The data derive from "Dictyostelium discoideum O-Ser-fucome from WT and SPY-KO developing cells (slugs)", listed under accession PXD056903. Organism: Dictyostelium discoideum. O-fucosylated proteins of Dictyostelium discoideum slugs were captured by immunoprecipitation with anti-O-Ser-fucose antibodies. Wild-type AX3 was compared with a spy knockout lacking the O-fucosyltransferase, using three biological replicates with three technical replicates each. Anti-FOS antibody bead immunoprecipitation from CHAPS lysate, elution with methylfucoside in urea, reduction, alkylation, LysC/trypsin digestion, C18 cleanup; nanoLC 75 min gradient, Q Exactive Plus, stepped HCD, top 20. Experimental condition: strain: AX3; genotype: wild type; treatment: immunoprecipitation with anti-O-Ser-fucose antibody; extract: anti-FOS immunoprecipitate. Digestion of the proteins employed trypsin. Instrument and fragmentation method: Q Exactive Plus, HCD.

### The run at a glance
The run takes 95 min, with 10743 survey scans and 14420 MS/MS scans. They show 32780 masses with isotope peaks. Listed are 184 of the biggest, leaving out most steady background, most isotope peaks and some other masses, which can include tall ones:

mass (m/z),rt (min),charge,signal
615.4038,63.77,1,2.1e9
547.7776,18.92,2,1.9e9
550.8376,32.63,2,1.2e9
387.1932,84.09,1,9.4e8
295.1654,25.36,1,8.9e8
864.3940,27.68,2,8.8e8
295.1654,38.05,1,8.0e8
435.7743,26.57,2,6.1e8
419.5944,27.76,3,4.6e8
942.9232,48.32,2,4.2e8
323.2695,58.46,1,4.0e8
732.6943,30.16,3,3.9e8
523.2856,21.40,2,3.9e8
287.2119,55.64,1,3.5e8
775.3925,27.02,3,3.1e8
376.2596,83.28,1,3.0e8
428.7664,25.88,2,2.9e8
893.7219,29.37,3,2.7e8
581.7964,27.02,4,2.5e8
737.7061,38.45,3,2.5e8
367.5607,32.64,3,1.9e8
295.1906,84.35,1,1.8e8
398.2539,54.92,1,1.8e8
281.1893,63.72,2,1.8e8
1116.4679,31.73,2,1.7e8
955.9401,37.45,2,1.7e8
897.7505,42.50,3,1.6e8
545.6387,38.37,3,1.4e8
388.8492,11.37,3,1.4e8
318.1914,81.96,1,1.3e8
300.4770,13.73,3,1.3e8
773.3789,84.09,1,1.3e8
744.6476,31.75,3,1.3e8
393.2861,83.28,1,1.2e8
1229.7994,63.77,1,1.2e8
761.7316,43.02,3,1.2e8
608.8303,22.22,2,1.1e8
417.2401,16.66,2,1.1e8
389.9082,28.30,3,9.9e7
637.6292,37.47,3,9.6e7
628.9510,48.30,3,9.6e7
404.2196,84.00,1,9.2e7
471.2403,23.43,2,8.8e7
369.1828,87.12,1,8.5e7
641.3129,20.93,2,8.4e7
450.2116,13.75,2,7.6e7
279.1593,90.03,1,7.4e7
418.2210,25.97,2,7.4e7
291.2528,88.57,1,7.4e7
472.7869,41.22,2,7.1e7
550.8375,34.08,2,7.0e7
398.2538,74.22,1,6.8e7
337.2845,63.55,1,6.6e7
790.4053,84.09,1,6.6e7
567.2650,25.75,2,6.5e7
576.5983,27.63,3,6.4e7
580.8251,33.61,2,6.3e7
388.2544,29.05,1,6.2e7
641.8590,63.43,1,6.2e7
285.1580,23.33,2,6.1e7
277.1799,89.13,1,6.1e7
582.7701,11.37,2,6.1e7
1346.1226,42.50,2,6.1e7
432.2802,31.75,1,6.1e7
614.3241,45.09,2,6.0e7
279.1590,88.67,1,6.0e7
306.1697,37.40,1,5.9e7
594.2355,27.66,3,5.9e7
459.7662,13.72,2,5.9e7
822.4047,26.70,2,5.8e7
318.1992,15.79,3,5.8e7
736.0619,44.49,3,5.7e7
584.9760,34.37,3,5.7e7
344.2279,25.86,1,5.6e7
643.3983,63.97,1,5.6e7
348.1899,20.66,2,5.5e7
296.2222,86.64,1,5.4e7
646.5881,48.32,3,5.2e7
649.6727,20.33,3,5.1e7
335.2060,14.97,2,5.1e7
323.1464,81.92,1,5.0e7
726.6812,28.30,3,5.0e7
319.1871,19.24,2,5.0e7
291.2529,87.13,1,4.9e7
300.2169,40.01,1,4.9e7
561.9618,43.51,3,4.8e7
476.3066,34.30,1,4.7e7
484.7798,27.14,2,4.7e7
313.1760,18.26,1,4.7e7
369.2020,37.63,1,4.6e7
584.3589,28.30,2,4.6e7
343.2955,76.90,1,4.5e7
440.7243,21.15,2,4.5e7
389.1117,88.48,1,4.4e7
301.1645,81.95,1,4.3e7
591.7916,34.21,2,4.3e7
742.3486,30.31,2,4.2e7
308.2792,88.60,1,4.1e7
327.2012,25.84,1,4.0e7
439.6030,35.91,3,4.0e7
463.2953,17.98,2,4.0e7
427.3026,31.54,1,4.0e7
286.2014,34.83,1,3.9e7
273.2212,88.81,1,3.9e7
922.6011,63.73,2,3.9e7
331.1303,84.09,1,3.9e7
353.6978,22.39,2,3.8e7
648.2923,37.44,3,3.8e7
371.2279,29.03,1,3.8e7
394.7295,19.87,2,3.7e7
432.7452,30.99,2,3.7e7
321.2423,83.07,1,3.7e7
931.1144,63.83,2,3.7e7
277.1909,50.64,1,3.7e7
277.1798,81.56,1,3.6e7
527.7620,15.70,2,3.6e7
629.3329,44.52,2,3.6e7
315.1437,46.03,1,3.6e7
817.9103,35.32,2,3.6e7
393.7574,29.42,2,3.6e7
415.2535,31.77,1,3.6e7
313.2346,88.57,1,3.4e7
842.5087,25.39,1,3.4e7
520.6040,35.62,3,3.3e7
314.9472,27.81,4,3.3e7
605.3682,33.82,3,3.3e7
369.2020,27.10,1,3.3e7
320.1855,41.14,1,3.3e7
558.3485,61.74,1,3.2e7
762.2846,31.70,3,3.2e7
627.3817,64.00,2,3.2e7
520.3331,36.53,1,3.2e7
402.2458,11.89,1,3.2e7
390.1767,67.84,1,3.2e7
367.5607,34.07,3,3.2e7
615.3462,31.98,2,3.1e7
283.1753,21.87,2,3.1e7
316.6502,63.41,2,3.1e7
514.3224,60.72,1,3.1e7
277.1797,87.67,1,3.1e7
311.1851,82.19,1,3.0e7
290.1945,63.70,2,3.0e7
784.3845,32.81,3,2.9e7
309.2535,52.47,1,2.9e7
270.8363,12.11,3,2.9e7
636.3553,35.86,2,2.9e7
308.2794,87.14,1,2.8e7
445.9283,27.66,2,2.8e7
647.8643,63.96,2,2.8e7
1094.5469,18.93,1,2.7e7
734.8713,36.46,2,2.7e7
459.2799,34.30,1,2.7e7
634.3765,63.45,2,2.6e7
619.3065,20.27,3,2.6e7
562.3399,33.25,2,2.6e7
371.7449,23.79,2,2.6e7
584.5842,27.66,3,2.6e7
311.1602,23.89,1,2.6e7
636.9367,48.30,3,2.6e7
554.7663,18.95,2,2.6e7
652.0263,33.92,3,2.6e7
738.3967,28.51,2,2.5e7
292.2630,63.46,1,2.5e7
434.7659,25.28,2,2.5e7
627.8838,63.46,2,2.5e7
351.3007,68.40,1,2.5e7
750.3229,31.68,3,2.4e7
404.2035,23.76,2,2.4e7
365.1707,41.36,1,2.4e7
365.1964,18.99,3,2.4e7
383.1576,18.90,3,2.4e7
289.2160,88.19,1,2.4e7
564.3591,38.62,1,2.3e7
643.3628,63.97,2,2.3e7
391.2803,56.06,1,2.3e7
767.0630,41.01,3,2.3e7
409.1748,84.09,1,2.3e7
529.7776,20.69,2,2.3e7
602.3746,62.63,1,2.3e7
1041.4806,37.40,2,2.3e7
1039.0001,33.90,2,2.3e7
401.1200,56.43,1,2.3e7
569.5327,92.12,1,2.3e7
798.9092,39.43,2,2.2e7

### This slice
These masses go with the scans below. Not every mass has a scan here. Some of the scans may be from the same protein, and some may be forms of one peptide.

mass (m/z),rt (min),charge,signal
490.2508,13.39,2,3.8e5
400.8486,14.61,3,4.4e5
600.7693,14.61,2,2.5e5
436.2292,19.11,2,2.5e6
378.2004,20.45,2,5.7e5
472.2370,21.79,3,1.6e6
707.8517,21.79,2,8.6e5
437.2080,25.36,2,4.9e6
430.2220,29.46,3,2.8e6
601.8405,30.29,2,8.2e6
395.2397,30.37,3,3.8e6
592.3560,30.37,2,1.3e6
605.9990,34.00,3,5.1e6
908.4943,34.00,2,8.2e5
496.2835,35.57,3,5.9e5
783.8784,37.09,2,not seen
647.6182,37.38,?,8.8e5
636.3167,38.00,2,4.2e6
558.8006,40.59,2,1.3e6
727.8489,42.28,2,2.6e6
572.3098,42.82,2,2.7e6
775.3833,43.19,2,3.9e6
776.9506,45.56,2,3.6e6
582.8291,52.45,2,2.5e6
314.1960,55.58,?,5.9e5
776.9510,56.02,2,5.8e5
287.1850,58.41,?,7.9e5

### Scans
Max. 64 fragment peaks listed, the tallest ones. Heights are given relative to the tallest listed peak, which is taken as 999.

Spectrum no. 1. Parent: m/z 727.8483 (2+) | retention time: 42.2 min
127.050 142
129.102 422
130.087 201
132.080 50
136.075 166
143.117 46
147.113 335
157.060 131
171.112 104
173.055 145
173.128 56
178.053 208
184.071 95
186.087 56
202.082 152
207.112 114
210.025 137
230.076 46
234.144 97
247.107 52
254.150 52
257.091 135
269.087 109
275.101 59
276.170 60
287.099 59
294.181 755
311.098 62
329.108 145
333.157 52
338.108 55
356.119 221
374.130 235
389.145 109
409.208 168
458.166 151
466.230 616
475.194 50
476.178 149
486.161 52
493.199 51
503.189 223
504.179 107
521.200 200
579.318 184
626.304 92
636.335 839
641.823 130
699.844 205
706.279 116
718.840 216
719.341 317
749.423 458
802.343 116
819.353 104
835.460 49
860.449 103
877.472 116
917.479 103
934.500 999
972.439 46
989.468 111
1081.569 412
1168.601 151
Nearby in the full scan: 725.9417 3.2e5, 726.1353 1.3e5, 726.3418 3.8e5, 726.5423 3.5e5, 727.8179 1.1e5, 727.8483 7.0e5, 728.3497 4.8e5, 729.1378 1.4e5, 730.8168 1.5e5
Proposed peptide: GDNSFGQLGLGDFK
Certainty: near certain, 99%
Other possibilities: none
Matched peaks: y9 (934.500) | y6 (636.335) | y2 (294.181) | y4 (466.230) | y7 (749.423) | y1-H2O (129.102) | y10 (1081.569) | y1 (147.113) | precursor-NH3(2+) (719.341) | b4 (374.130) | b5-H2O (503.189) | b4-H2O (356.119) | precursor-H2O(2+) (718.840) | y1-NH3 (130.087) | b5 (521.200) | y5 (579.318) | y3 (409.208) | int. NS (202.082) | y11 (1168.601) | b2 (173.055) | y12(2+) (641.823) | b8-NH3 (802.343) | y8 (877.472) | b7 (706.279) | b10 (989.468) | b3-H2O (269.087) | int. LG (171.112) | y8-NH3 (860.449) | y9-NH3 (917.479) | int. NS-H2O (184.071) | y2-H2O (276.170) | b3 (287.099) | int. GQ (186.087) | int. FGQ (333.157) | b10-NH3 (972.439) | int. LG-CO (143.117) | int. DN (230.076)

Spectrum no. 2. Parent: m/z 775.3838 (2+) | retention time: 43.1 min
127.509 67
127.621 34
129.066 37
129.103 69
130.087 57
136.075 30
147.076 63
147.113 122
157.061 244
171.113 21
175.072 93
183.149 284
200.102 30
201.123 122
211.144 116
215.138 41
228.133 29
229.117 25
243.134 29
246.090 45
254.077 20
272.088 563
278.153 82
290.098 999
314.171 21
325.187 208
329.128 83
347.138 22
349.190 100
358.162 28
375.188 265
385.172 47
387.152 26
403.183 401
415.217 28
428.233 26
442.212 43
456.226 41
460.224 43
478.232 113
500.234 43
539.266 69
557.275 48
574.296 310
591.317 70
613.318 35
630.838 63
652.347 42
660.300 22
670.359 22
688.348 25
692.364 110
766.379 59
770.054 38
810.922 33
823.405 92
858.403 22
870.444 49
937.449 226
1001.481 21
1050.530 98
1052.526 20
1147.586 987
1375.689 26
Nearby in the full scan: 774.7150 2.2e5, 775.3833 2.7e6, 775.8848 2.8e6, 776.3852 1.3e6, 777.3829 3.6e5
Proposed peptide: SSDLPINMTIEAMK
Certainty: near certain, 99%
Other possibilities: none
Matched peaks: b3 (290.098) | y10 (1147.586) | b3-H2O (272.088) | b4 (403.183) | y10(2+) (574.296) | int. LP-CO (183.149) | a4 (375.188) | b2-H2O (157.061) | y8 (937.449) | int. PIN (325.187) | int. DL-CO (201.123) | y1 (147.113) | int. LP (211.144) | y4 (478.232) | y6 (692.364) | y3 (349.190) | y9 (1050.530) | b2 (175.072) | y7 (823.405) | int. NMT-H2O (329.128) | y2 (278.153) | y5 (591.317) | y1-H2O (129.103) | a2 (147.076) | y11(2+) (630.838) | precursor-H2O(2+) (766.379) | y1-NH3 (130.087) | int. PINMT (557.275) | b4-H2O (385.172) | int. NM (246.090) | y4-H2O (460.224) | b5 (500.234) | int. TI (215.138) | int. PINM (456.226) | b6 (613.318) | int. IE (243.134) | int. IN (228.133) | int. TIEA (415.217) | y12 (1375.689) | int. DL (229.117) | y12(2+) (688.348) | int. PINMTI (670.359) | b8 (858.403) | int. NMT (347.138) | int. IEA (314.171)

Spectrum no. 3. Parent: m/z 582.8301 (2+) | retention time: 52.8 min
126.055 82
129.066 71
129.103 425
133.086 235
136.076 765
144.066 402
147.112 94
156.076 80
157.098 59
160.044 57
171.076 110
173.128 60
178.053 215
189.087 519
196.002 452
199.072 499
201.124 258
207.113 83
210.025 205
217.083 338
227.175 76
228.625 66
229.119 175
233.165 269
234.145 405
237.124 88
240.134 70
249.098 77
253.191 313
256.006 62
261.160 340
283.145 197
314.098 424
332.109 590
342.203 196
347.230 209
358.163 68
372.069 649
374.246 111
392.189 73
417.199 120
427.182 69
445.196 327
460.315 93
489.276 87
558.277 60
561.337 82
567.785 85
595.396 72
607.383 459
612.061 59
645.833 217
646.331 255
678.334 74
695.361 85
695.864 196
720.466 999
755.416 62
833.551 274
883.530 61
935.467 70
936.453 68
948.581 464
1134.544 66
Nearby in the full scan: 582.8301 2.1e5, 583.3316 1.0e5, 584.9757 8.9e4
Proposed peptide: DTDILFLLSK
Certainty: near certain, 99%
Other possibilities: none
Matched peaks: y6 (720.466) | b3 (332.109) | a2 (189.087) | b2-H2O (199.072) | y8 (948.581) | y5 (607.383) | y1-H2O (129.103) | b3-H2O (314.098) | y2 (234.145) | int. LF (261.160) | b2 (217.083) | b4 (445.196) | y7 (833.551) | int. LF-CO (233.165) | int. LS (201.124) | y3 (347.230) | int. DIL (342.203) | int. DI (229.119) | a4 (417.199) | int. ILF (374.246) | y1 (147.112) | y4 (460.315) | int. IL (227.175) | b4-H2O (427.182) | b5 (558.277) | int. LS-CO (173.128)

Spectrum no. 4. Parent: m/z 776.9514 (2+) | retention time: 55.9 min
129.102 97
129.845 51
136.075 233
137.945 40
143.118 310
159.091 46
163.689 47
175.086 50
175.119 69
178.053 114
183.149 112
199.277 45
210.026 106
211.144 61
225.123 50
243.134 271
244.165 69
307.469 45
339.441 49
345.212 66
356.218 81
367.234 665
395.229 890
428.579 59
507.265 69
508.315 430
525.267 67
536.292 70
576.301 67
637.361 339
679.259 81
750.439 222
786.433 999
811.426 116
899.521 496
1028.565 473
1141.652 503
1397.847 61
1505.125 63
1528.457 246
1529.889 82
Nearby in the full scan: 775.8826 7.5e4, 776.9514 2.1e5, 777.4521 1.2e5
Proposed peptide: QIGILELPIGSSTPK
Certainty: near certain, 99%
Other possibilities: none
Matched peaks: y8 (786.433) | b4-NH3 (395.229) | y11 (1141.652) | y9 (899.521) | y10 (1028.565) | b5-NH3 (508.315) | b6-NH3 (637.361) | int. LE (243.134) | b7-NH3 (750.439) | int. LP-CO (183.149) | y1-H2O (129.102) | int. ILE (356.218) | y2 (244.165) | y6 (576.301) | y3 (345.212) | int. LP (211.144) | b2-NH3 (225.123)

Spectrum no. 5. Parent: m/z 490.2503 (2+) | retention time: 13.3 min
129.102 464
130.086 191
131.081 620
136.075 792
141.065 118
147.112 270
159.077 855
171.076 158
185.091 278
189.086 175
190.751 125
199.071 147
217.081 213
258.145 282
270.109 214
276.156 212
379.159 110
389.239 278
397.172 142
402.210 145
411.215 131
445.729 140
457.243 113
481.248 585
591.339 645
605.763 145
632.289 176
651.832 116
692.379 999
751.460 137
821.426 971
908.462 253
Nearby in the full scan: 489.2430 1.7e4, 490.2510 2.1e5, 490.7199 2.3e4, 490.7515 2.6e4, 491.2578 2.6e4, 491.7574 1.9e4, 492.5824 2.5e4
Proposed peptide: ASETTTIEK
Certainty: near certain, 99%
Other possibilities: none
Matched peaks: y6 (692.379) | y7 (821.426) | b2 (159.077) | y5 (591.339) | a2 (131.081) | precursor-H2O(2+) (481.248) | y1-H2O (129.102) | y2-H2O (258.145) | y3 (389.239) | y1 (147.112) | y8 (908.462) | b3-H2O (270.109) | int. SE (217.081) | y2 (276.156) | y1-NH3 (130.086) | int. SE-CO (189.086) | int. SE-H2O (199.071) | y7-H2O(2+) (402.210) | y8-H2O(2+) (445.729) | y7(2+) (411.215) | b2-H2O (141.065)

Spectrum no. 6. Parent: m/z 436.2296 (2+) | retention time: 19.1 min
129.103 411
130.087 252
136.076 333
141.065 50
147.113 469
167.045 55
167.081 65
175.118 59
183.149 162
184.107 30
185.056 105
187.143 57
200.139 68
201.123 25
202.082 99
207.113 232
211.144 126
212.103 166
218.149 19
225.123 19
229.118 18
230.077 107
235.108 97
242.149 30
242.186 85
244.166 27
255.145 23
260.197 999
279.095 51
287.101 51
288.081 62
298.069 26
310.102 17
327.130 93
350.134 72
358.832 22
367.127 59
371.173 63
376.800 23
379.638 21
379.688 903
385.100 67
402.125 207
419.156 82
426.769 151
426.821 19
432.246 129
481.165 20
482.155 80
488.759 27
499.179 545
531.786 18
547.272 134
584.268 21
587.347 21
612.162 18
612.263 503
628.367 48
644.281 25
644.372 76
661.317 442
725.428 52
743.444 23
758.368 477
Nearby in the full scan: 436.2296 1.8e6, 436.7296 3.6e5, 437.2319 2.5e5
Proposed peptide: LPNDGDIK
Certainty: near certain, 99%
Other possibilities: none
Matched peaks: y2 (260.197) | y7(2+) (379.688) | int. PNDGD (499.179) | b6 (612.263) | y7 (758.368) | y1 (147.113) | y6 (661.317) | y1-H2O (129.103) | y1-NH3 (130.087) | int. NDGD (402.125) | int. PN (212.103) | a2 (183.149) | y5 (547.272) | y4 (432.246) | b2 (211.144) | int. ND (230.077) | int. ND-CO (202.082) | int. PND (327.130) | y2-H2O (242.186) | y7-NH3(2+) (371.173) | int. DGD (288.081) | int. NDG (287.101) | int. PN-CO (184.107) | int. DI-CO (201.123) | a6 (584.268) | int. DI (229.118)

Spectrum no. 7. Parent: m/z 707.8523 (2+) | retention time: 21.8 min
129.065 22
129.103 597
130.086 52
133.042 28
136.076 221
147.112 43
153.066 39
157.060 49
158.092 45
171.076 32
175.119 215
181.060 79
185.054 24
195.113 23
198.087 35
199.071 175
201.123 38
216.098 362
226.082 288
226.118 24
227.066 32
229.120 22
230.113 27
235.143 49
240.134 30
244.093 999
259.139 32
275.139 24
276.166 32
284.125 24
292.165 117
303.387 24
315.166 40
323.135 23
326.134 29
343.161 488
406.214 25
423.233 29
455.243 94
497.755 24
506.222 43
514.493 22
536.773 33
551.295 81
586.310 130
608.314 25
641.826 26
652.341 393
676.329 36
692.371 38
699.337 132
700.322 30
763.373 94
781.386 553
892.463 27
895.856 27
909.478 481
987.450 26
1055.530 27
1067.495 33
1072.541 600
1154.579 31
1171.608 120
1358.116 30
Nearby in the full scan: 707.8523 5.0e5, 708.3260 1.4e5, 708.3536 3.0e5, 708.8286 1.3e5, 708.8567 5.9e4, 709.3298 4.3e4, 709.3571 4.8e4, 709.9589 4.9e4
Proposed peptide: NEVYKETQFTR
Certainty: near certain, 99%
Other possibilities: none
Matched peaks: b2 (244.093) | y8 (1072.541) | y6 (781.386) | b3 (343.161) | y7 (909.478) | y5 (652.341) | a2 (216.098) | b2-H2O (226.082) | Imm-Y (136.076) | y1 (175.119) | precursor-NH3(2+) (699.337) | y9(2+) (586.310) | y9 (1171.608) | int. YK (292.165) | y7(2+) (455.243) | y4 (551.295) | y1-NH3 (158.092) | b4 (506.222) | a3 (315.166) | int. EV-CO (201.123) | y8(2+) (536.773) | y2 (276.166) | y2-NH3 (259.139) | b2-NH3 (227.066) | y9-NH3 (1154.579) | y3 (423.233) | b3-NH3 (326.134) | y7-NH3 (892.463) | y8-NH3 (1055.530) | int. TQ (230.113) | y10-H2O(2+) (641.826) | y3-NH3 (406.214) | int. EV (229.120)

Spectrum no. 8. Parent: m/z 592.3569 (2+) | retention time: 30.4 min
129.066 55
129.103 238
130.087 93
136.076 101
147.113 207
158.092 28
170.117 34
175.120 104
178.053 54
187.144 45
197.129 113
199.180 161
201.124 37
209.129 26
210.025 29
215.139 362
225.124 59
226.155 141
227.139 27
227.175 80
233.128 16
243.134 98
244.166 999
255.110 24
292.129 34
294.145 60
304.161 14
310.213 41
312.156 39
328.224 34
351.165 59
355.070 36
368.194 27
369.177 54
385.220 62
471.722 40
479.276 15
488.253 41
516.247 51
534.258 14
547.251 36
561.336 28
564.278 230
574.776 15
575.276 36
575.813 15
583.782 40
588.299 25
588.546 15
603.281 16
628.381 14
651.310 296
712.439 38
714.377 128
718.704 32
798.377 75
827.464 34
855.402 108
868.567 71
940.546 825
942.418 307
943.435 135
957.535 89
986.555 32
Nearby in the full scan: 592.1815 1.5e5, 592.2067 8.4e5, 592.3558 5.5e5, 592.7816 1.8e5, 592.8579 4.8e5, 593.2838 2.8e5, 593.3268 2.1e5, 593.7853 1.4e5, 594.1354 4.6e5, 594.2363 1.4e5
Proposed peptide: LLTIDRLDPK
Certainty: near certain, 99%
Other possibilities: none
Matched peaks: y2 (244.166) | b8 (940.546) | int. LT (215.139) | y1-H2O (129.103) | y1 (147.113) | a2 (199.180) | y2-H2O (226.155) | int. LT-H2O (197.129) | y1-NH3 (130.087) | y8 (957.535) | b2 (227.175) | int. IDR (385.220) | int. LT-CO (187.144) | b3-H2O (310.213) | b6 (712.439) | b3 (328.224) | y2-NH3 (227.139) | y8(2+) (479.276) | y5 (628.381)
Probable second peptide in the scan: EISGFSPYER/2 at m/z 592.78, with y1 (175.120) | b2 (243.134) | y2 (304.161) | b5 (534.258) | y4 (564.278) | y5 (651.310) | y6 (798.377) | y7 (855.402)

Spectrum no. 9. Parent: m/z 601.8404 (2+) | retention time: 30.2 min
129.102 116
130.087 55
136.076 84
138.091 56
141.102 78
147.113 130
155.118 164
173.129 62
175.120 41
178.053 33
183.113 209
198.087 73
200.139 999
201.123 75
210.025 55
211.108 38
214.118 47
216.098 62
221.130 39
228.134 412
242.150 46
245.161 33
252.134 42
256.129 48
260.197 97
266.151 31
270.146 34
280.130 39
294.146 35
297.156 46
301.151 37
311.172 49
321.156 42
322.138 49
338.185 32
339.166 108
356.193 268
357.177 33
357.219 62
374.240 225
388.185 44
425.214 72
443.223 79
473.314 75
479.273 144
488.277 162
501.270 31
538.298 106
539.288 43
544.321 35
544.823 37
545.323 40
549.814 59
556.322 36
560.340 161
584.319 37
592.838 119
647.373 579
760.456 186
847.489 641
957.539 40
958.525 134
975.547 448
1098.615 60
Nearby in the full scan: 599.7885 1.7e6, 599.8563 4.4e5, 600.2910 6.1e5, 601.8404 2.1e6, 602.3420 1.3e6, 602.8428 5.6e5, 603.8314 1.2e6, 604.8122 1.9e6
Proposed peptide: NLQSISSVNLK
Certainty: near certain, 99%
Other possibilities: none
Matched peaks: a2 (200.139) | y8 (847.489) | y6 (647.373) | y9 (975.547) | b2 (228.134) | b3 (356.193) | y3 (374.240) | int. SI-H2O (183.113) | y7 (760.456) | y9(2+) (488.277) | y5 (560.340) | y9-H2O(2+) (479.273) | y9-NH3 (958.525) | y1 (147.113) | precursor-H2O(2+) (592.838) | y1-H2O (129.102) | b3-NH3 (339.166) | b5-H2O (538.298) | y2 (260.197) | b4 (443.223) | int. SI (201.123) | int. QS-H2O (198.087) | b4-H2O (425.214) | int. QS (216.098) | int. SI-CO (173.129) | y1-NH3 (130.087) | int. VN (214.118) | int. LQ (242.150) | int. SSVN (388.185) | b5-NH3 (539.288) | y10(2+) isotope (545.323) | y9-H2O (957.539) | b2-NH3 (211.108) | int. SVN (301.151) | y10(2+) (544.823) | b3-H2O (338.185)

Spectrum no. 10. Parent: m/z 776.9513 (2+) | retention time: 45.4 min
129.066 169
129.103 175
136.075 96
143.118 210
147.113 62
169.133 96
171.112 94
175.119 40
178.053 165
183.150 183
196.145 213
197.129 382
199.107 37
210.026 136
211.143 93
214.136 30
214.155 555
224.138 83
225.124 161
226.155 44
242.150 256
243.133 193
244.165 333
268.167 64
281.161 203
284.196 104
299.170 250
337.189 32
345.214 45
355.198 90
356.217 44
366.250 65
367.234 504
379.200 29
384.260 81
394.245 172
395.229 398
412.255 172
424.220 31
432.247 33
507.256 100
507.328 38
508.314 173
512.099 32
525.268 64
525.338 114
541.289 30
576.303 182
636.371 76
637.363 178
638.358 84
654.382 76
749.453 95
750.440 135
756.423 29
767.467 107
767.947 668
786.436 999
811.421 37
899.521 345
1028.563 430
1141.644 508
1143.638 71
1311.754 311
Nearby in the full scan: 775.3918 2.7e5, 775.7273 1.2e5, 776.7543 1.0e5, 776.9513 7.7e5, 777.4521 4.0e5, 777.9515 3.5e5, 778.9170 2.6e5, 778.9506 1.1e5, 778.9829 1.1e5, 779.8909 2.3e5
Same precursor as scan 4, but 10 min earlier. Shared peaks include that scan's y2, y3, y6, y8, y9, y10 and y11.
Proposed peptide: QIGILELPIGSSTPK
Certainty: near certain, 99%
Other possibilities: none
Matched peaks: y8 (786.436) | precursor-H2O(2+) (767.947) | a2 (214.155) | y11 (1141.644) | y10 (1028.563) | b4-NH3 (395.229) | y9 (899.521) | y2 (244.165) | y13 (1311.754) | b2 (242.150) | b3 (299.170) | int. IG-CO (143.118) | b3-H2O (281.161) | int. LE (243.133) | int. LP-CO (183.150) | y6 (576.303) | y1-H2O (129.103) | b5-NH3 (508.314) | b4-H2O (394.245) | b4 (412.255) | b2-NH3 (225.124) | b7-NH3 (750.440) | b5 (525.338) | b7 (767.467) | int. IGI (284.196) | b7-H2O (749.453) | int. IG (171.112) | int. LP (211.143) | int. PIGS (355.198) | b2-H2O (224.138) | a4 (384.260) | b6 (654.382) | b6-H2O (636.371) | int. PIG (268.167) | y1 (147.113) | y3 (345.214) | y2-H2O (226.155) | int. ILE (356.217) | b5-H2O (507.328) | int. TP (199.107) | y4 (432.247)

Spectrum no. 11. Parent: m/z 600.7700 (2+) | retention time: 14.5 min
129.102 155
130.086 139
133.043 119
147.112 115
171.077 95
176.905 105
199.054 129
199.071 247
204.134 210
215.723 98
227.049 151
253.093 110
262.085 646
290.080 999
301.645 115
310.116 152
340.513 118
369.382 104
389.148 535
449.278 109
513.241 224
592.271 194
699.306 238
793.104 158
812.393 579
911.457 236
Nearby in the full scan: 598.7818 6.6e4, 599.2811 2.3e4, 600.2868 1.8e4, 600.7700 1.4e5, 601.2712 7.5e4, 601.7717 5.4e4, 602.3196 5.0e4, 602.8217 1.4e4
Proposed peptide: C(cam)EVLADHGDGK
Certainty: near certain, 99%
Other possibilities: none
Matched peaks: b2 (290.080) | a2 (262.085) | y8 (812.393) | b3 (389.148) | y7 (699.306) | y9 (911.457) | y5 (513.241) | y2 (204.134) | y1-H2O (129.102) | int. DHG (310.116) | y1-NH3 (130.086) | a1 (133.043) | y1 (147.112) | int. DH (253.093)

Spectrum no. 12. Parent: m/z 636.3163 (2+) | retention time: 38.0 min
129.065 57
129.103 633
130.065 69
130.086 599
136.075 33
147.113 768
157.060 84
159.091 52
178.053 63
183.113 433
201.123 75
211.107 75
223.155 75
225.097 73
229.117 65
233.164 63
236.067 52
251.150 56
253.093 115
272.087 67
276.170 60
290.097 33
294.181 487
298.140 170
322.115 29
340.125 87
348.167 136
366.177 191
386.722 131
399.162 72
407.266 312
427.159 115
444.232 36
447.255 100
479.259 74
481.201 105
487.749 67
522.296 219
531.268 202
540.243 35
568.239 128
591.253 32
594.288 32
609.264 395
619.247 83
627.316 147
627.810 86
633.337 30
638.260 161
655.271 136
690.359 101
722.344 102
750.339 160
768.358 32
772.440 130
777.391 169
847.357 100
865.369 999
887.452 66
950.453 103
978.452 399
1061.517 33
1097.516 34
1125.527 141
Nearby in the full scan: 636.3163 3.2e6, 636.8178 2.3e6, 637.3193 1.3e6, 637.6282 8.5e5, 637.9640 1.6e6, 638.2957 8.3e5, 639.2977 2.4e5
Proposed peptide: (pyro)-QVSSDHIDLFK
Certainty: near certain, 99%
Other possibilities: none
Matched peaks: b8 (865.369) | y1 (147.113) | y1-H2O (129.103) | y1-NH3 (130.086) | y2 (294.181) | a2 (183.113) | b9 (978.452) | y3 (407.266) | y4 (522.296) | y9(2+) (531.268) | int. DHI (366.177) | b3 (298.140) | b7 (750.339) | precursor-H2O(2+) (627.316) | b10 (1125.527) | y6(2+) (386.722) | y6 (772.440) | int. SSDH (427.159) | int. DH (253.093) | int. DHID (481.201) | a9 (950.453) | a7 (722.344) | b8-H2O (847.357) | int. SDH (340.125) | precursor-NH3(2+) (627.810) | b6-H2O (619.247) | b2 (211.107) | int. ID-CO (201.123) | int. HI-CO (223.155) | int. HIDL (479.259) | int. DH-CO (225.097) | int. SSD-H2O (272.087) | y8(2+) (487.749) | y7 (887.452) | int. ID (229.117) | y2-H2O (276.170) | int. HI (251.150) | y7(2+) (444.232) | y9 (1061.517) | int. SSD (290.097) | int. SDH-H2O (322.115)

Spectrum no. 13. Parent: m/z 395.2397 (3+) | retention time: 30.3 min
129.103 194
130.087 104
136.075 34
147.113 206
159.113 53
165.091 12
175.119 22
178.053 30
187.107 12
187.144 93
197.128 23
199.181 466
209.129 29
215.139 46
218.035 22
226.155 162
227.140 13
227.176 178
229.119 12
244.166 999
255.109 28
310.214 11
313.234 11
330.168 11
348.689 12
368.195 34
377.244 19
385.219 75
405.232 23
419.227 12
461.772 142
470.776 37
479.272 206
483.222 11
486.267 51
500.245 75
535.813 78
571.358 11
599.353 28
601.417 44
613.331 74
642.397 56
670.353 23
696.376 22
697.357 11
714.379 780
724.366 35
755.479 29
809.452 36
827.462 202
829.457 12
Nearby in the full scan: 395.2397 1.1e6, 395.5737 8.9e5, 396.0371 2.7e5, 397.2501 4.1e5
Same neutral mass as scan 8, at another charge and at about the same time. Shared peaks include scan 8's b2, y1, y2 and y8(2+).
Proposed peptide: LLTIDRLDPK
Certainty: very likely, 90%
Other possibilities: none
Matched peaks: y2 (244.166) | a2 (199.181) | y8(2+) (479.272) | y1 (147.113) | y1-H2O (129.103) | b2 (227.176) | y2-H2O (226.155) | b8-H2O(2+) (461.772) | y1-NH3 (130.087) | int. LT-CO (187.144) | y9(2+) (535.813) | int. DRLD (500.245) | int. IDR (385.219) | int. TIDR (486.267) | int. LT (215.139) | b8(2+) (470.776) | int. LT-H2O (197.128) | y2-NH3 (227.140) | int. ID (229.119) | b3-H2O (310.214) | int. TID (330.168)

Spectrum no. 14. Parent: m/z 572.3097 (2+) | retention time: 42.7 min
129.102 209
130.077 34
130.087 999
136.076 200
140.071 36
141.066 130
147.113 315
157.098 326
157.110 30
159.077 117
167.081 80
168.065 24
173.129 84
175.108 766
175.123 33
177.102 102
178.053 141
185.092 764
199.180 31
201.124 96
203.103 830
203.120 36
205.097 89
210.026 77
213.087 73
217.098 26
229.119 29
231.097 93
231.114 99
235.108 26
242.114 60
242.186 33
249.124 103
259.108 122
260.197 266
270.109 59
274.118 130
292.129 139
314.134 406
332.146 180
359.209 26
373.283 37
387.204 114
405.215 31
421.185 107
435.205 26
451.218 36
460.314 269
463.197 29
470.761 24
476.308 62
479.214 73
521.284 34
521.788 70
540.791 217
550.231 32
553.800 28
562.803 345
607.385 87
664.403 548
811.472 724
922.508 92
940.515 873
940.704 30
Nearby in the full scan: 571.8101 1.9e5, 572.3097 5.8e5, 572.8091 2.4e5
Proposed peptide: TTEFGFSILK picked at isotope +1
Certainty: near certain, 99%
Other possibilities: none
Matched peaks: y1-NH3 (130.087) | y8 (940.515) | b2 (203.103) | a2 (175.108) | b2-H2O (185.092) | y7 (811.472) | y6 (664.403) | b3-H2O (314.134) | precursor-H2O(2+) (562.803) | y1 (147.113) | y4 (460.314) | y2 (260.197) | y1-H2O (129.102) | b3 (332.146) | int. GFS (292.129) | int. GFS-H2O (274.118) | int. FG-CO (177.102) | int. SI (201.124) | int. TE (231.097) | y8-H2O (922.508) | int. FG (205.097) | y5 (607.385) | int. SI-CO (173.129) | b4 (479.214) | int. TE-H2O (213.087) | y9(2+) isotope (521.788) | y3 (373.283) | a4 (451.218) | y9(2+) (521.284) | y2-H2O (242.186) | int. GFSI (405.215) | int. FS-H2O (217.098) | int. FS (235.108) | y8(2+) (470.761)

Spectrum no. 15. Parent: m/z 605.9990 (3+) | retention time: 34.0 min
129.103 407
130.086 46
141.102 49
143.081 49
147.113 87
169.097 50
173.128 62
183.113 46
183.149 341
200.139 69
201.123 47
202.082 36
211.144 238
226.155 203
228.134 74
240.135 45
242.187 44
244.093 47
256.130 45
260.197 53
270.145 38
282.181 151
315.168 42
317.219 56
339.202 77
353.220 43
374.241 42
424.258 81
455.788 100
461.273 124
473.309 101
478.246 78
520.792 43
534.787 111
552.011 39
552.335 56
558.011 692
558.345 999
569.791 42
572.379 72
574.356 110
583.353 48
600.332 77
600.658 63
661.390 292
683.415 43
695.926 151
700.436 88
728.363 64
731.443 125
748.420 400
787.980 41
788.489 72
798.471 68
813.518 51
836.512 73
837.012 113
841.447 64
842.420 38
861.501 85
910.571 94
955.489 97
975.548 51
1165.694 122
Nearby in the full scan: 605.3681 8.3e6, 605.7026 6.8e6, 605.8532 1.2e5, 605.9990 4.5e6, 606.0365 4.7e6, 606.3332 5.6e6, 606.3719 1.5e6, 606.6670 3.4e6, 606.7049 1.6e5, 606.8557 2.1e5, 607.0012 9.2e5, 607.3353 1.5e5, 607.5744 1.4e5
Proposed peptide: IKDQENLNLSSLSNIK
Certainty: near certain, 99%
Other possibilities: none
Matched peaks: y1-H2O (129.103) | y7 (748.420) | y6 (661.390) | y4 (461.273) | b9(2+) (534.787) | y5 (574.356) | b8 (955.489) | y1 (147.113) | y8 (861.501) | b8(2+) (478.246) | b3-H2O (339.202) | b6 (728.363) | b7 (841.447) | y2 (260.197) | y9 (975.548) | y1-NH3 (130.086) | b2 (242.187) | b10-NH3(2+) (569.791) | y3 (374.241) | int. NLS (315.168)
Probable second peptide in the scan: AAPLAPKPGTPLQVGVGLK/3 at m/z 605.37, with b2 (143.081) | b3 (240.135) | y3 (317.219) | b4 (353.220) | b5 (424.258) | y5 (473.309) | y6 (572.379) | y7 (700.436) | y8 (813.518) | y9 (910.571) | y12 (1165.694)

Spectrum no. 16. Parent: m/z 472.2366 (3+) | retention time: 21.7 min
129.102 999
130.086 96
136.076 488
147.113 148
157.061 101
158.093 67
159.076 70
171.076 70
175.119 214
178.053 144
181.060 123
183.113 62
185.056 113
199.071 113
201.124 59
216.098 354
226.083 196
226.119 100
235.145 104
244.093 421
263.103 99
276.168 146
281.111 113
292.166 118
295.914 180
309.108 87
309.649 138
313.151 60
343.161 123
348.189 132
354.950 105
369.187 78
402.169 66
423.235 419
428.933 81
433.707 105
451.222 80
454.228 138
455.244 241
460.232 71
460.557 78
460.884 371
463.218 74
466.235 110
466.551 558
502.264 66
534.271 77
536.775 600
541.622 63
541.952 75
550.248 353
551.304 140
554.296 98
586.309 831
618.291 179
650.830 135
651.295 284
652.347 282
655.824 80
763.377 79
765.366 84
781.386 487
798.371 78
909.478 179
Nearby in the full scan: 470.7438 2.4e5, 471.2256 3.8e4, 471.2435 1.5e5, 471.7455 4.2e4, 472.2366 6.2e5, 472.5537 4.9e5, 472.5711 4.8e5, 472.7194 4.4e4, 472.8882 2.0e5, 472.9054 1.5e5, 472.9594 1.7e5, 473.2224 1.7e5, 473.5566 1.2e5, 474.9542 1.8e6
The same neutral mass as scan 7, in a different charge state and at about the same time. Shared peaks include that scan's y2, y3, y5, y6, y7, y7(2+), y8(2+) and y9(2+).
Proposed peptide: NEVYKETQFTR
Certainty: near certain, 99%
Other possibilities: none
Matched peaks: y9(2+) (586.309) | y8(2+) (536.775) | Imm-Y (136.076) | y6 (781.386) | b2 (244.093) | y3 (423.235) | a2 (216.098) | y5 (652.347) | y7(2+) (455.244) | y1 (175.119) | b2-H2O (226.083) | y7 (909.478) | y2 (276.168) | y10(2+) (650.830) | b3 (343.161) | int. YK (292.166) | precursor-H2O(3+) (466.235) | y4-NH3 (534.271) | y1-NH3 (158.093)
Probable second peptide in the scan: KLDNM(ox)FTSDSNK/3 at m/z 472.55, with y1 (147.113) | y3 (348.189) | y4 (463.218) | y5 (550.248) | b5 (618.291) | y6 (651.295) | b6 (765.366)

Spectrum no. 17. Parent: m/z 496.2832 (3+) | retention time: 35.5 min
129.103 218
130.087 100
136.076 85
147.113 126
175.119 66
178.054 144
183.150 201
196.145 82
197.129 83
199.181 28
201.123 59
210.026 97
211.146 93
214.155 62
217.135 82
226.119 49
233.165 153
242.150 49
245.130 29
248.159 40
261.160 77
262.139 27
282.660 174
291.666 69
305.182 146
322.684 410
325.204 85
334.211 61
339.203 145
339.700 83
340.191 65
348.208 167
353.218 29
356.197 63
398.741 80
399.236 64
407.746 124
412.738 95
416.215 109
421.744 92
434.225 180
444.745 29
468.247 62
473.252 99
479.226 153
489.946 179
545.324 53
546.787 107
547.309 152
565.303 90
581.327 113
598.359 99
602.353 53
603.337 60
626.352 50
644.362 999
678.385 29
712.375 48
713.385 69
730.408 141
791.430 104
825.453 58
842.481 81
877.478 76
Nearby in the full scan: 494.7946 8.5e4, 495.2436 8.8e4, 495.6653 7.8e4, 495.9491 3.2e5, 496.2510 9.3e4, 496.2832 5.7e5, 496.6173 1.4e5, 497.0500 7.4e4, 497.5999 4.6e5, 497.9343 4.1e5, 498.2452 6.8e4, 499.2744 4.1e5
Proposed peptide: QIKDLPFPIEGTK picked at isotope +1
Certainty: near certain, 99%
Other possibilities: none
Matched peaks: y6 (644.362) | y6(2+) (322.684) | y1-H2O (129.103) | int. LP-CO (183.150) | y4 (434.225) | precursor-H2O(3+) (489.946) | b6(2+) (348.208) | y5 (547.309) | y3 (305.182) | b6-H2O(2+) (339.203) | y1 (147.113) | b5-NH3 (581.327) | y4-H2O (416.215) | y7 (791.430) | y1-NH3 (130.087) | b5 (598.359) | b7-H2O(2+) (412.738) | int. LP (211.146) | b7(2+) (421.744) | int. PF-CO (217.135) | b7 (842.481) | a2 (214.155) | b4-NH3 (468.247) | b7-NH3 (825.453) | y6-H2O (626.352) | b2 (242.150) | y2 (248.159) | int. PF (245.130) | y8(2+) (444.745) | b6-NH3 (678.385) | b3-NH3 (353.218)

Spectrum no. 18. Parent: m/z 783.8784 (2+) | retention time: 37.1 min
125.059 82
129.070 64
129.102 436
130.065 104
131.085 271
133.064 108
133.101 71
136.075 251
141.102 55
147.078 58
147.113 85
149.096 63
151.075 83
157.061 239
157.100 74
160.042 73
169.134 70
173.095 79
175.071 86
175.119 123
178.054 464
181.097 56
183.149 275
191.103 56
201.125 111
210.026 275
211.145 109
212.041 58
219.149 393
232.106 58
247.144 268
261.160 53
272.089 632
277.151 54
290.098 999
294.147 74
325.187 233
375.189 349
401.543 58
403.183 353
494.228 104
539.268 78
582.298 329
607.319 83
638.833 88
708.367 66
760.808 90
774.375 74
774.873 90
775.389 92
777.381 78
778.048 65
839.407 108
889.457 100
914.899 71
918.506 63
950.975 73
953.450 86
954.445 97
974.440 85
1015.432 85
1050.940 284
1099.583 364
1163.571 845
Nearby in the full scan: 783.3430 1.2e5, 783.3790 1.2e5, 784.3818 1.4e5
Proposed peptide: SSDLPINMTIEAM(ox)K picked at isotope +1
Certainty: very likely, 90%
Other possibilities: none
Matched peaks: b3 (290.098) | y10 (1163.571) | b3-H2O (272.089) | y1-H2O (129.102) | y10-CH4SO (1099.583) | b4 (403.183) | a4 (375.189) | y10(2+) (582.298) | int. LP-CO (183.149) | b2-H2O (157.061) | int. PIN (325.187) | int. LP (211.145) | y7 (839.407) | y4 (494.228) | y8 isotope (954.445) | precursor-NH3(2+) (774.873) | y11(2+) (638.833) | b2 (175.071) | y8 (953.450) | y1 (147.113) | y5 (607.319) | y2 (294.147) | precursor-H2O(2+) (774.375) | y6 (708.367) | a2 (147.078)

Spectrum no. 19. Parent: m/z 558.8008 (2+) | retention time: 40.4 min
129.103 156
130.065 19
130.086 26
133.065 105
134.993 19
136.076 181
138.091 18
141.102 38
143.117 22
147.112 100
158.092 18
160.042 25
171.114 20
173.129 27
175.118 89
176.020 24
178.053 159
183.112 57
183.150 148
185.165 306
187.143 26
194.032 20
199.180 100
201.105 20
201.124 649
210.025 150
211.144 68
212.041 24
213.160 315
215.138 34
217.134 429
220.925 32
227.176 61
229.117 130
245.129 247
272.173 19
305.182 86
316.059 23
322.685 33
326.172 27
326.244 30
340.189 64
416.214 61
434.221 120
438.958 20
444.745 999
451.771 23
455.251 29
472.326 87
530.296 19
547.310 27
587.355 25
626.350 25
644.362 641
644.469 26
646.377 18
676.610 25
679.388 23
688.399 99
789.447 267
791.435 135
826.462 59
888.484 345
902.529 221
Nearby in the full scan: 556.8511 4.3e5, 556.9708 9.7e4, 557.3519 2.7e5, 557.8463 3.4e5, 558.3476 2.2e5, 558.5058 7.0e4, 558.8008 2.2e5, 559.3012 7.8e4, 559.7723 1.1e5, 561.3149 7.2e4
Proposed peptide: DLPFPIEGTK
Certainty: near certain, 99%
Other possibilities: none
Matched peaks: y8(2+) (444.745) | a2 (201.124) | y6 (644.362) | int. PF-CO (217.134) | y8 (888.484) | int. PF (245.129) | y1-H2O (129.103) | int. LP-CO (183.150) | y7 (791.435) | b2 (229.117) | y4 (434.221) | y1 (147.112) | y3 (305.182) | int. LP (211.144) | int. PIE (340.189) | y4-H2O (416.214) | y6(2+) (322.685) | b3 (326.172) | y5 (547.310) | y1-NH3 (130.086) | y6-H2O (626.350)
Probable second peptide in the scan: VLITTDILAR/2 at m/z 557.85, with y1 (175.118) | b2 (213.160) | b3 (326.244) | y4 (472.326) | y5 (587.355) | y6 (688.399) | y7 (789.447) | y8 (902.529)

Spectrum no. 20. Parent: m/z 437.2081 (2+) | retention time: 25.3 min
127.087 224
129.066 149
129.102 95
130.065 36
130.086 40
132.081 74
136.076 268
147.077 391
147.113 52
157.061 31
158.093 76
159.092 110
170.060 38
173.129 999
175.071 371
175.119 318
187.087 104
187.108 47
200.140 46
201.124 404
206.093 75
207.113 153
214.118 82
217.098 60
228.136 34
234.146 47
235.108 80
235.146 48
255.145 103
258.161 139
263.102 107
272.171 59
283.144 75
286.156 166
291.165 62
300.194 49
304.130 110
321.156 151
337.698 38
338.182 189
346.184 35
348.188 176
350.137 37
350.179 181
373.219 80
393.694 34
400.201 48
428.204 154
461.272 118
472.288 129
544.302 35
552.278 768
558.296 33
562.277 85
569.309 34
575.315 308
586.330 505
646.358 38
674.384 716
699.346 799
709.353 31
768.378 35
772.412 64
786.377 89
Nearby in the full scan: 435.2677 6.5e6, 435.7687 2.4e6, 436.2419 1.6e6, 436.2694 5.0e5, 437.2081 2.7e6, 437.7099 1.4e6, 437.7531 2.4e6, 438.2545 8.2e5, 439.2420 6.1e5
Proposed peptide: SSFDVYR
Certainty: very likely, 85%
Other possibilities: none
Matched peaks: y5 (699.346) | y4 (552.278) | a2 (147.077) | b2 (175.071) | y1 (175.119) | Imm-Y (136.076) | y2 (338.182) | y5(2+) (350.179) | precursor-H2O(2+) (428.204) | y2-NH3 (321.156) | b3-H2O (304.130) | y6 (786.377) | y1-NH3 (158.093) | int. SFD (350.137) | y6(2+) (393.694) | b2-H2O (157.061)

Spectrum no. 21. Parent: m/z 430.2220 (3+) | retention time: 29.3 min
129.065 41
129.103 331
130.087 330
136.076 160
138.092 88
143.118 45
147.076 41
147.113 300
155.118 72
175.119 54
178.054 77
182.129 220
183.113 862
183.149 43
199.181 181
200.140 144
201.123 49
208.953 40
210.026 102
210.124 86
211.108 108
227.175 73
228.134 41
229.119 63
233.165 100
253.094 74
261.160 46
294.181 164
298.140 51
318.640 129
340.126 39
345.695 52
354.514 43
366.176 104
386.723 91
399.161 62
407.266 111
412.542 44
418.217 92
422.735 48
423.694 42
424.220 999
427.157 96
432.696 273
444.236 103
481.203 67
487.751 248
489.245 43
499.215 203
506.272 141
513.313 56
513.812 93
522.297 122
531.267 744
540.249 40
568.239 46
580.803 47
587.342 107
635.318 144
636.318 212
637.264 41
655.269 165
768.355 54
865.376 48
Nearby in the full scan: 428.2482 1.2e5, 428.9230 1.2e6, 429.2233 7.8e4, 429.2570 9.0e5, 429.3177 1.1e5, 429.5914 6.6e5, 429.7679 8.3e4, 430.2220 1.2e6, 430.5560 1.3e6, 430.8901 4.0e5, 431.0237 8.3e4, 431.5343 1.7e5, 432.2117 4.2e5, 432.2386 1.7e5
Relative to scan 12, this peptide measures about 17.03 Da heavier. Recurring here: that scan's y1, y2, y3, y4, y6(2+), y7(2+), y8(2+) and y9(2+). Moved by the same mass: scan 12's b2 to 228.134.
Proposed peptide: QVSSDHIDLFK
Certainty: near certain, 99%
Other possibilities: none
Matched peaks: precursor-H2O(3+) (424.220) | y9(2+) (531.267) | y1-H2O (129.103) | y1-NH3 (130.087) | y1 (147.113) | b8-H2O(2+) (432.696) | y8(2+) (487.751) | b5-H2O (499.215) | y2 (294.181) | a2 (200.140) | b6-H2O(2+) (318.640) | y4 (522.297) | y3 (407.266) | b2-NH3 (211.108) | int. DHI (366.176) | y7(2+) (444.236) | int. LF-CO (233.165) | int. SSDH (427.157) | y6(2+) (386.723) | b2-H2O (210.124) | int. DH (253.094) | int. DHID (481.203) | int. ID (229.119) | b3-NH3 (298.140) | int. ID-CO (201.123) | b8-NH3 (865.376) | y10(2+) (580.803) | int. LF (261.160) | y9(3+) (354.514) | b9-H2O(2+) (489.245) | b6-NH3 (637.264) | b2 (228.134) | int. SDH (340.126)

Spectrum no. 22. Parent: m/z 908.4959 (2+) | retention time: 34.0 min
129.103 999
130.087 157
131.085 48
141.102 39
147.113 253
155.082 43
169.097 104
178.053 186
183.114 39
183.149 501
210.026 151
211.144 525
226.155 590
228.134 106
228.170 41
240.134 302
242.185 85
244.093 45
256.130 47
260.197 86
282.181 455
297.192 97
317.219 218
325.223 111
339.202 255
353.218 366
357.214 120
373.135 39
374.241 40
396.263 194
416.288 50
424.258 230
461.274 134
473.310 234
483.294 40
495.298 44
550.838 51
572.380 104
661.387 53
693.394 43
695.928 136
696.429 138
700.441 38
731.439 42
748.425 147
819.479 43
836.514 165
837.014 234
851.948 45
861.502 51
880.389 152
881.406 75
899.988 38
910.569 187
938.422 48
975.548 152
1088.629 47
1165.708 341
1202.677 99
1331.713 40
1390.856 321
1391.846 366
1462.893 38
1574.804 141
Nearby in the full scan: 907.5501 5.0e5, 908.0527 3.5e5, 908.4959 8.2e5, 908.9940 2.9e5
Same neutral mass as scan 15, at another charge and at about the same time. Recurring here: scan 15's y1, y2, y3, y4, y6, y7, y8 and y9.
Proposed peptide: IKDQENLNLSSLSNIK
Certainty: near certain, 99%
Other possibilities: none
Matched peaks: y1-H2O (129.103) | b3-H2O (339.202) | y1 (147.113) | y1-NH3 (130.087) | y9 (975.548) | y7 (748.425) | y14 (1574.804) | y4 (461.274) | b3 (357.214) | y11 (1202.677) | y2 (260.197) | b2 (242.185) | y6 (661.387) | y8 (861.502) | y10 (1088.629) | y15(2+) (851.948) | y3 (374.241) | y12 (1331.713) | precursor-NH3(2+) (899.988)
Probable second peptide in the scan: AAPLAPKPGTPLQVGVGLK/2 at m/z 907.55, with b3 (240.134) | y3 (317.219) | b4 (353.218) | y4 (416.288) | b5 (424.258) | y5 (473.310) | y6 (572.380) | y9 (910.569)

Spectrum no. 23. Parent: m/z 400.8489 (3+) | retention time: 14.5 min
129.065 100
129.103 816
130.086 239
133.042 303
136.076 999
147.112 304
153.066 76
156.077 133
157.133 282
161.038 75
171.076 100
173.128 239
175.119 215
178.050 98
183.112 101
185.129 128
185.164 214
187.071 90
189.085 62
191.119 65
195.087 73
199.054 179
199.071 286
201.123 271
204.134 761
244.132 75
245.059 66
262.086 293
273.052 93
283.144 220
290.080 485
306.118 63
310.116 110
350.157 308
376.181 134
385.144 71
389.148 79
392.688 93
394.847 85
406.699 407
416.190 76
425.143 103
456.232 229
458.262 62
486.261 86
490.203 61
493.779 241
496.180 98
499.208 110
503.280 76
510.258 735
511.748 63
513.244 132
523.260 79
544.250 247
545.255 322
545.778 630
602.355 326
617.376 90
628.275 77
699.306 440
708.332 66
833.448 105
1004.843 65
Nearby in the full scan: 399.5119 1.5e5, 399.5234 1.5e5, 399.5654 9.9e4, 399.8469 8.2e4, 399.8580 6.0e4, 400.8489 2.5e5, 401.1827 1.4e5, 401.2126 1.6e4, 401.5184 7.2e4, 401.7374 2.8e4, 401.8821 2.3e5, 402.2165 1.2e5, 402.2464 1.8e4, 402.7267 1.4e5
Same neutral mass as scan 11, in a different charge state and at about the same time. Shared peaks include that scan's b2, b3, y1, y2, y5 and y7.
Proposed peptide: C(cam)EVLADHGDGK
Certainty: near certain, 99%
Other possibilities: none
Matched peaks: y1-H2O (129.103) | y2 (204.134) | b2 (290.080) | y7 (699.306) | y8(2+) (406.699) | y7(2+) (350.157) | y1 (147.112) | a1 (133.042) | a2 (262.086) | y1-NH3 (130.086) | y9(2+) (456.232) | y4 (376.181) | y5 (513.244) | b9(2+) (499.208) | int. DHG (310.116) | int. DHGD (425.143) | precursor-H2O(3+) (394.847) | b3 (389.148) | y6 (628.275) | y10-H2O(2+) (511.748) | b9-H2O(2+) (490.203)

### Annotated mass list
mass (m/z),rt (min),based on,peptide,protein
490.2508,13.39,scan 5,ASETTTIEK,RCR-type E3 ubiquitin transferase (Q54P29)
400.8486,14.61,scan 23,C(cam)EVLADHGDGK,RCR-type E3 ubiquitin transferase (Q54P29)
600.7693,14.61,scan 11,C(cam)EVLADHGDGK,RCR-type E3 ubiquitin transferase (Q54P29)
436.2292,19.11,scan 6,LPNDGDIK,RCR-type E3 ubiquitin transferase (Q54P29)
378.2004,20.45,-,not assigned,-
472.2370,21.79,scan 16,NEVYKETQFTR,RCR-type E3 ubiquitin transferase (Q54P29)
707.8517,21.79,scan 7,NEVYKETQFTR,RCR-type E3 ubiquitin transferase (Q54P29)
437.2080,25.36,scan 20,SSFDVYR,RCR-type E3 ubiquitin transferase (Q54P29)
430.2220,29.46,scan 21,QVSSDHIDLFK,RCR-type E3 ubiquitin transferase (Q54P29)
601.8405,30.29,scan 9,NLQSISSVNLK,RCR-type E3 ubiquitin transferase (Q54P29)
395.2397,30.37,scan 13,LLTIDRLDPK,RCR-type E3 ubiquitin transferase (Q54P29)
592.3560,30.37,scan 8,LLTIDRLDPK,RCR-type E3 ubiquitin transferase (Q54P29)
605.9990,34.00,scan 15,IKDQENLNLSSLSNIK,RCR-type E3 ubiquitin transferase (Q54P29)
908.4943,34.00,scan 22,IKDQENLNLSSLSNIK,RCR-type E3 ubiquitin transferase (Q54P29)
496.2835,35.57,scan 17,QIKDLPFPIEGTK picked at isotope +1,RCR-type E3 ubiquitin transferase (Q54P29)
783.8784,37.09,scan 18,SSDLPINMTIEAM(ox)K picked at isotope +1,RCR-type E3 ubiquitin transferase (Q54P29)
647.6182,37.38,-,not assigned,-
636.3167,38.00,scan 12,(pyro)-QVSSDHIDLFK,RCR-type E3 ubiquitin transferase (Q54P29)
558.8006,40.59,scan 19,DLPFPIEGTK,RCR-type E3 ubiquitin transferase (Q54P29)
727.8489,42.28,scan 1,GDNSFGQLGLGDFK,RCR-type E3 ubiquitin transferase (Q54P29)
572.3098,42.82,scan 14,TTEFGFSILK picked at isotope +1,RCR-type E3 ubiquitin transferase (Q54P29)
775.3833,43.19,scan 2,SSDLPINMTIEAMK,RCR-type E3 ubiquitin transferase (Q54P29)
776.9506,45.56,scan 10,QIGILELPIGSSTPK,RCR-type E3 ubiquitin transferase (Q54P29)
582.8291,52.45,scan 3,DTDILFLLSK,RCR-type E3 ubiquitin transferase (Q54P29)
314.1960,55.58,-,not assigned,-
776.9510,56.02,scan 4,QIGILELPIGSSTPK,RCR-type E3 ubiquitin transferase (Q54P29)
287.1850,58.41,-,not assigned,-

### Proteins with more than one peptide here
- Scans 1, 2, 3, 4, 5, 6, 7, 8, 9, 10, 11, 12, 13, 14, 15, 16, 17, 18, 19, 20, 21, 22 and 23: 16 peptides of RCR-type E3 ubiquitin transferase (DDB_G0284853, Q54P29). These scans cover residues 447-461, 514-551, 591-598, 654-663, 667-680, 687-707, 712-731, 765-798 and 851-860 of its 4164 residues.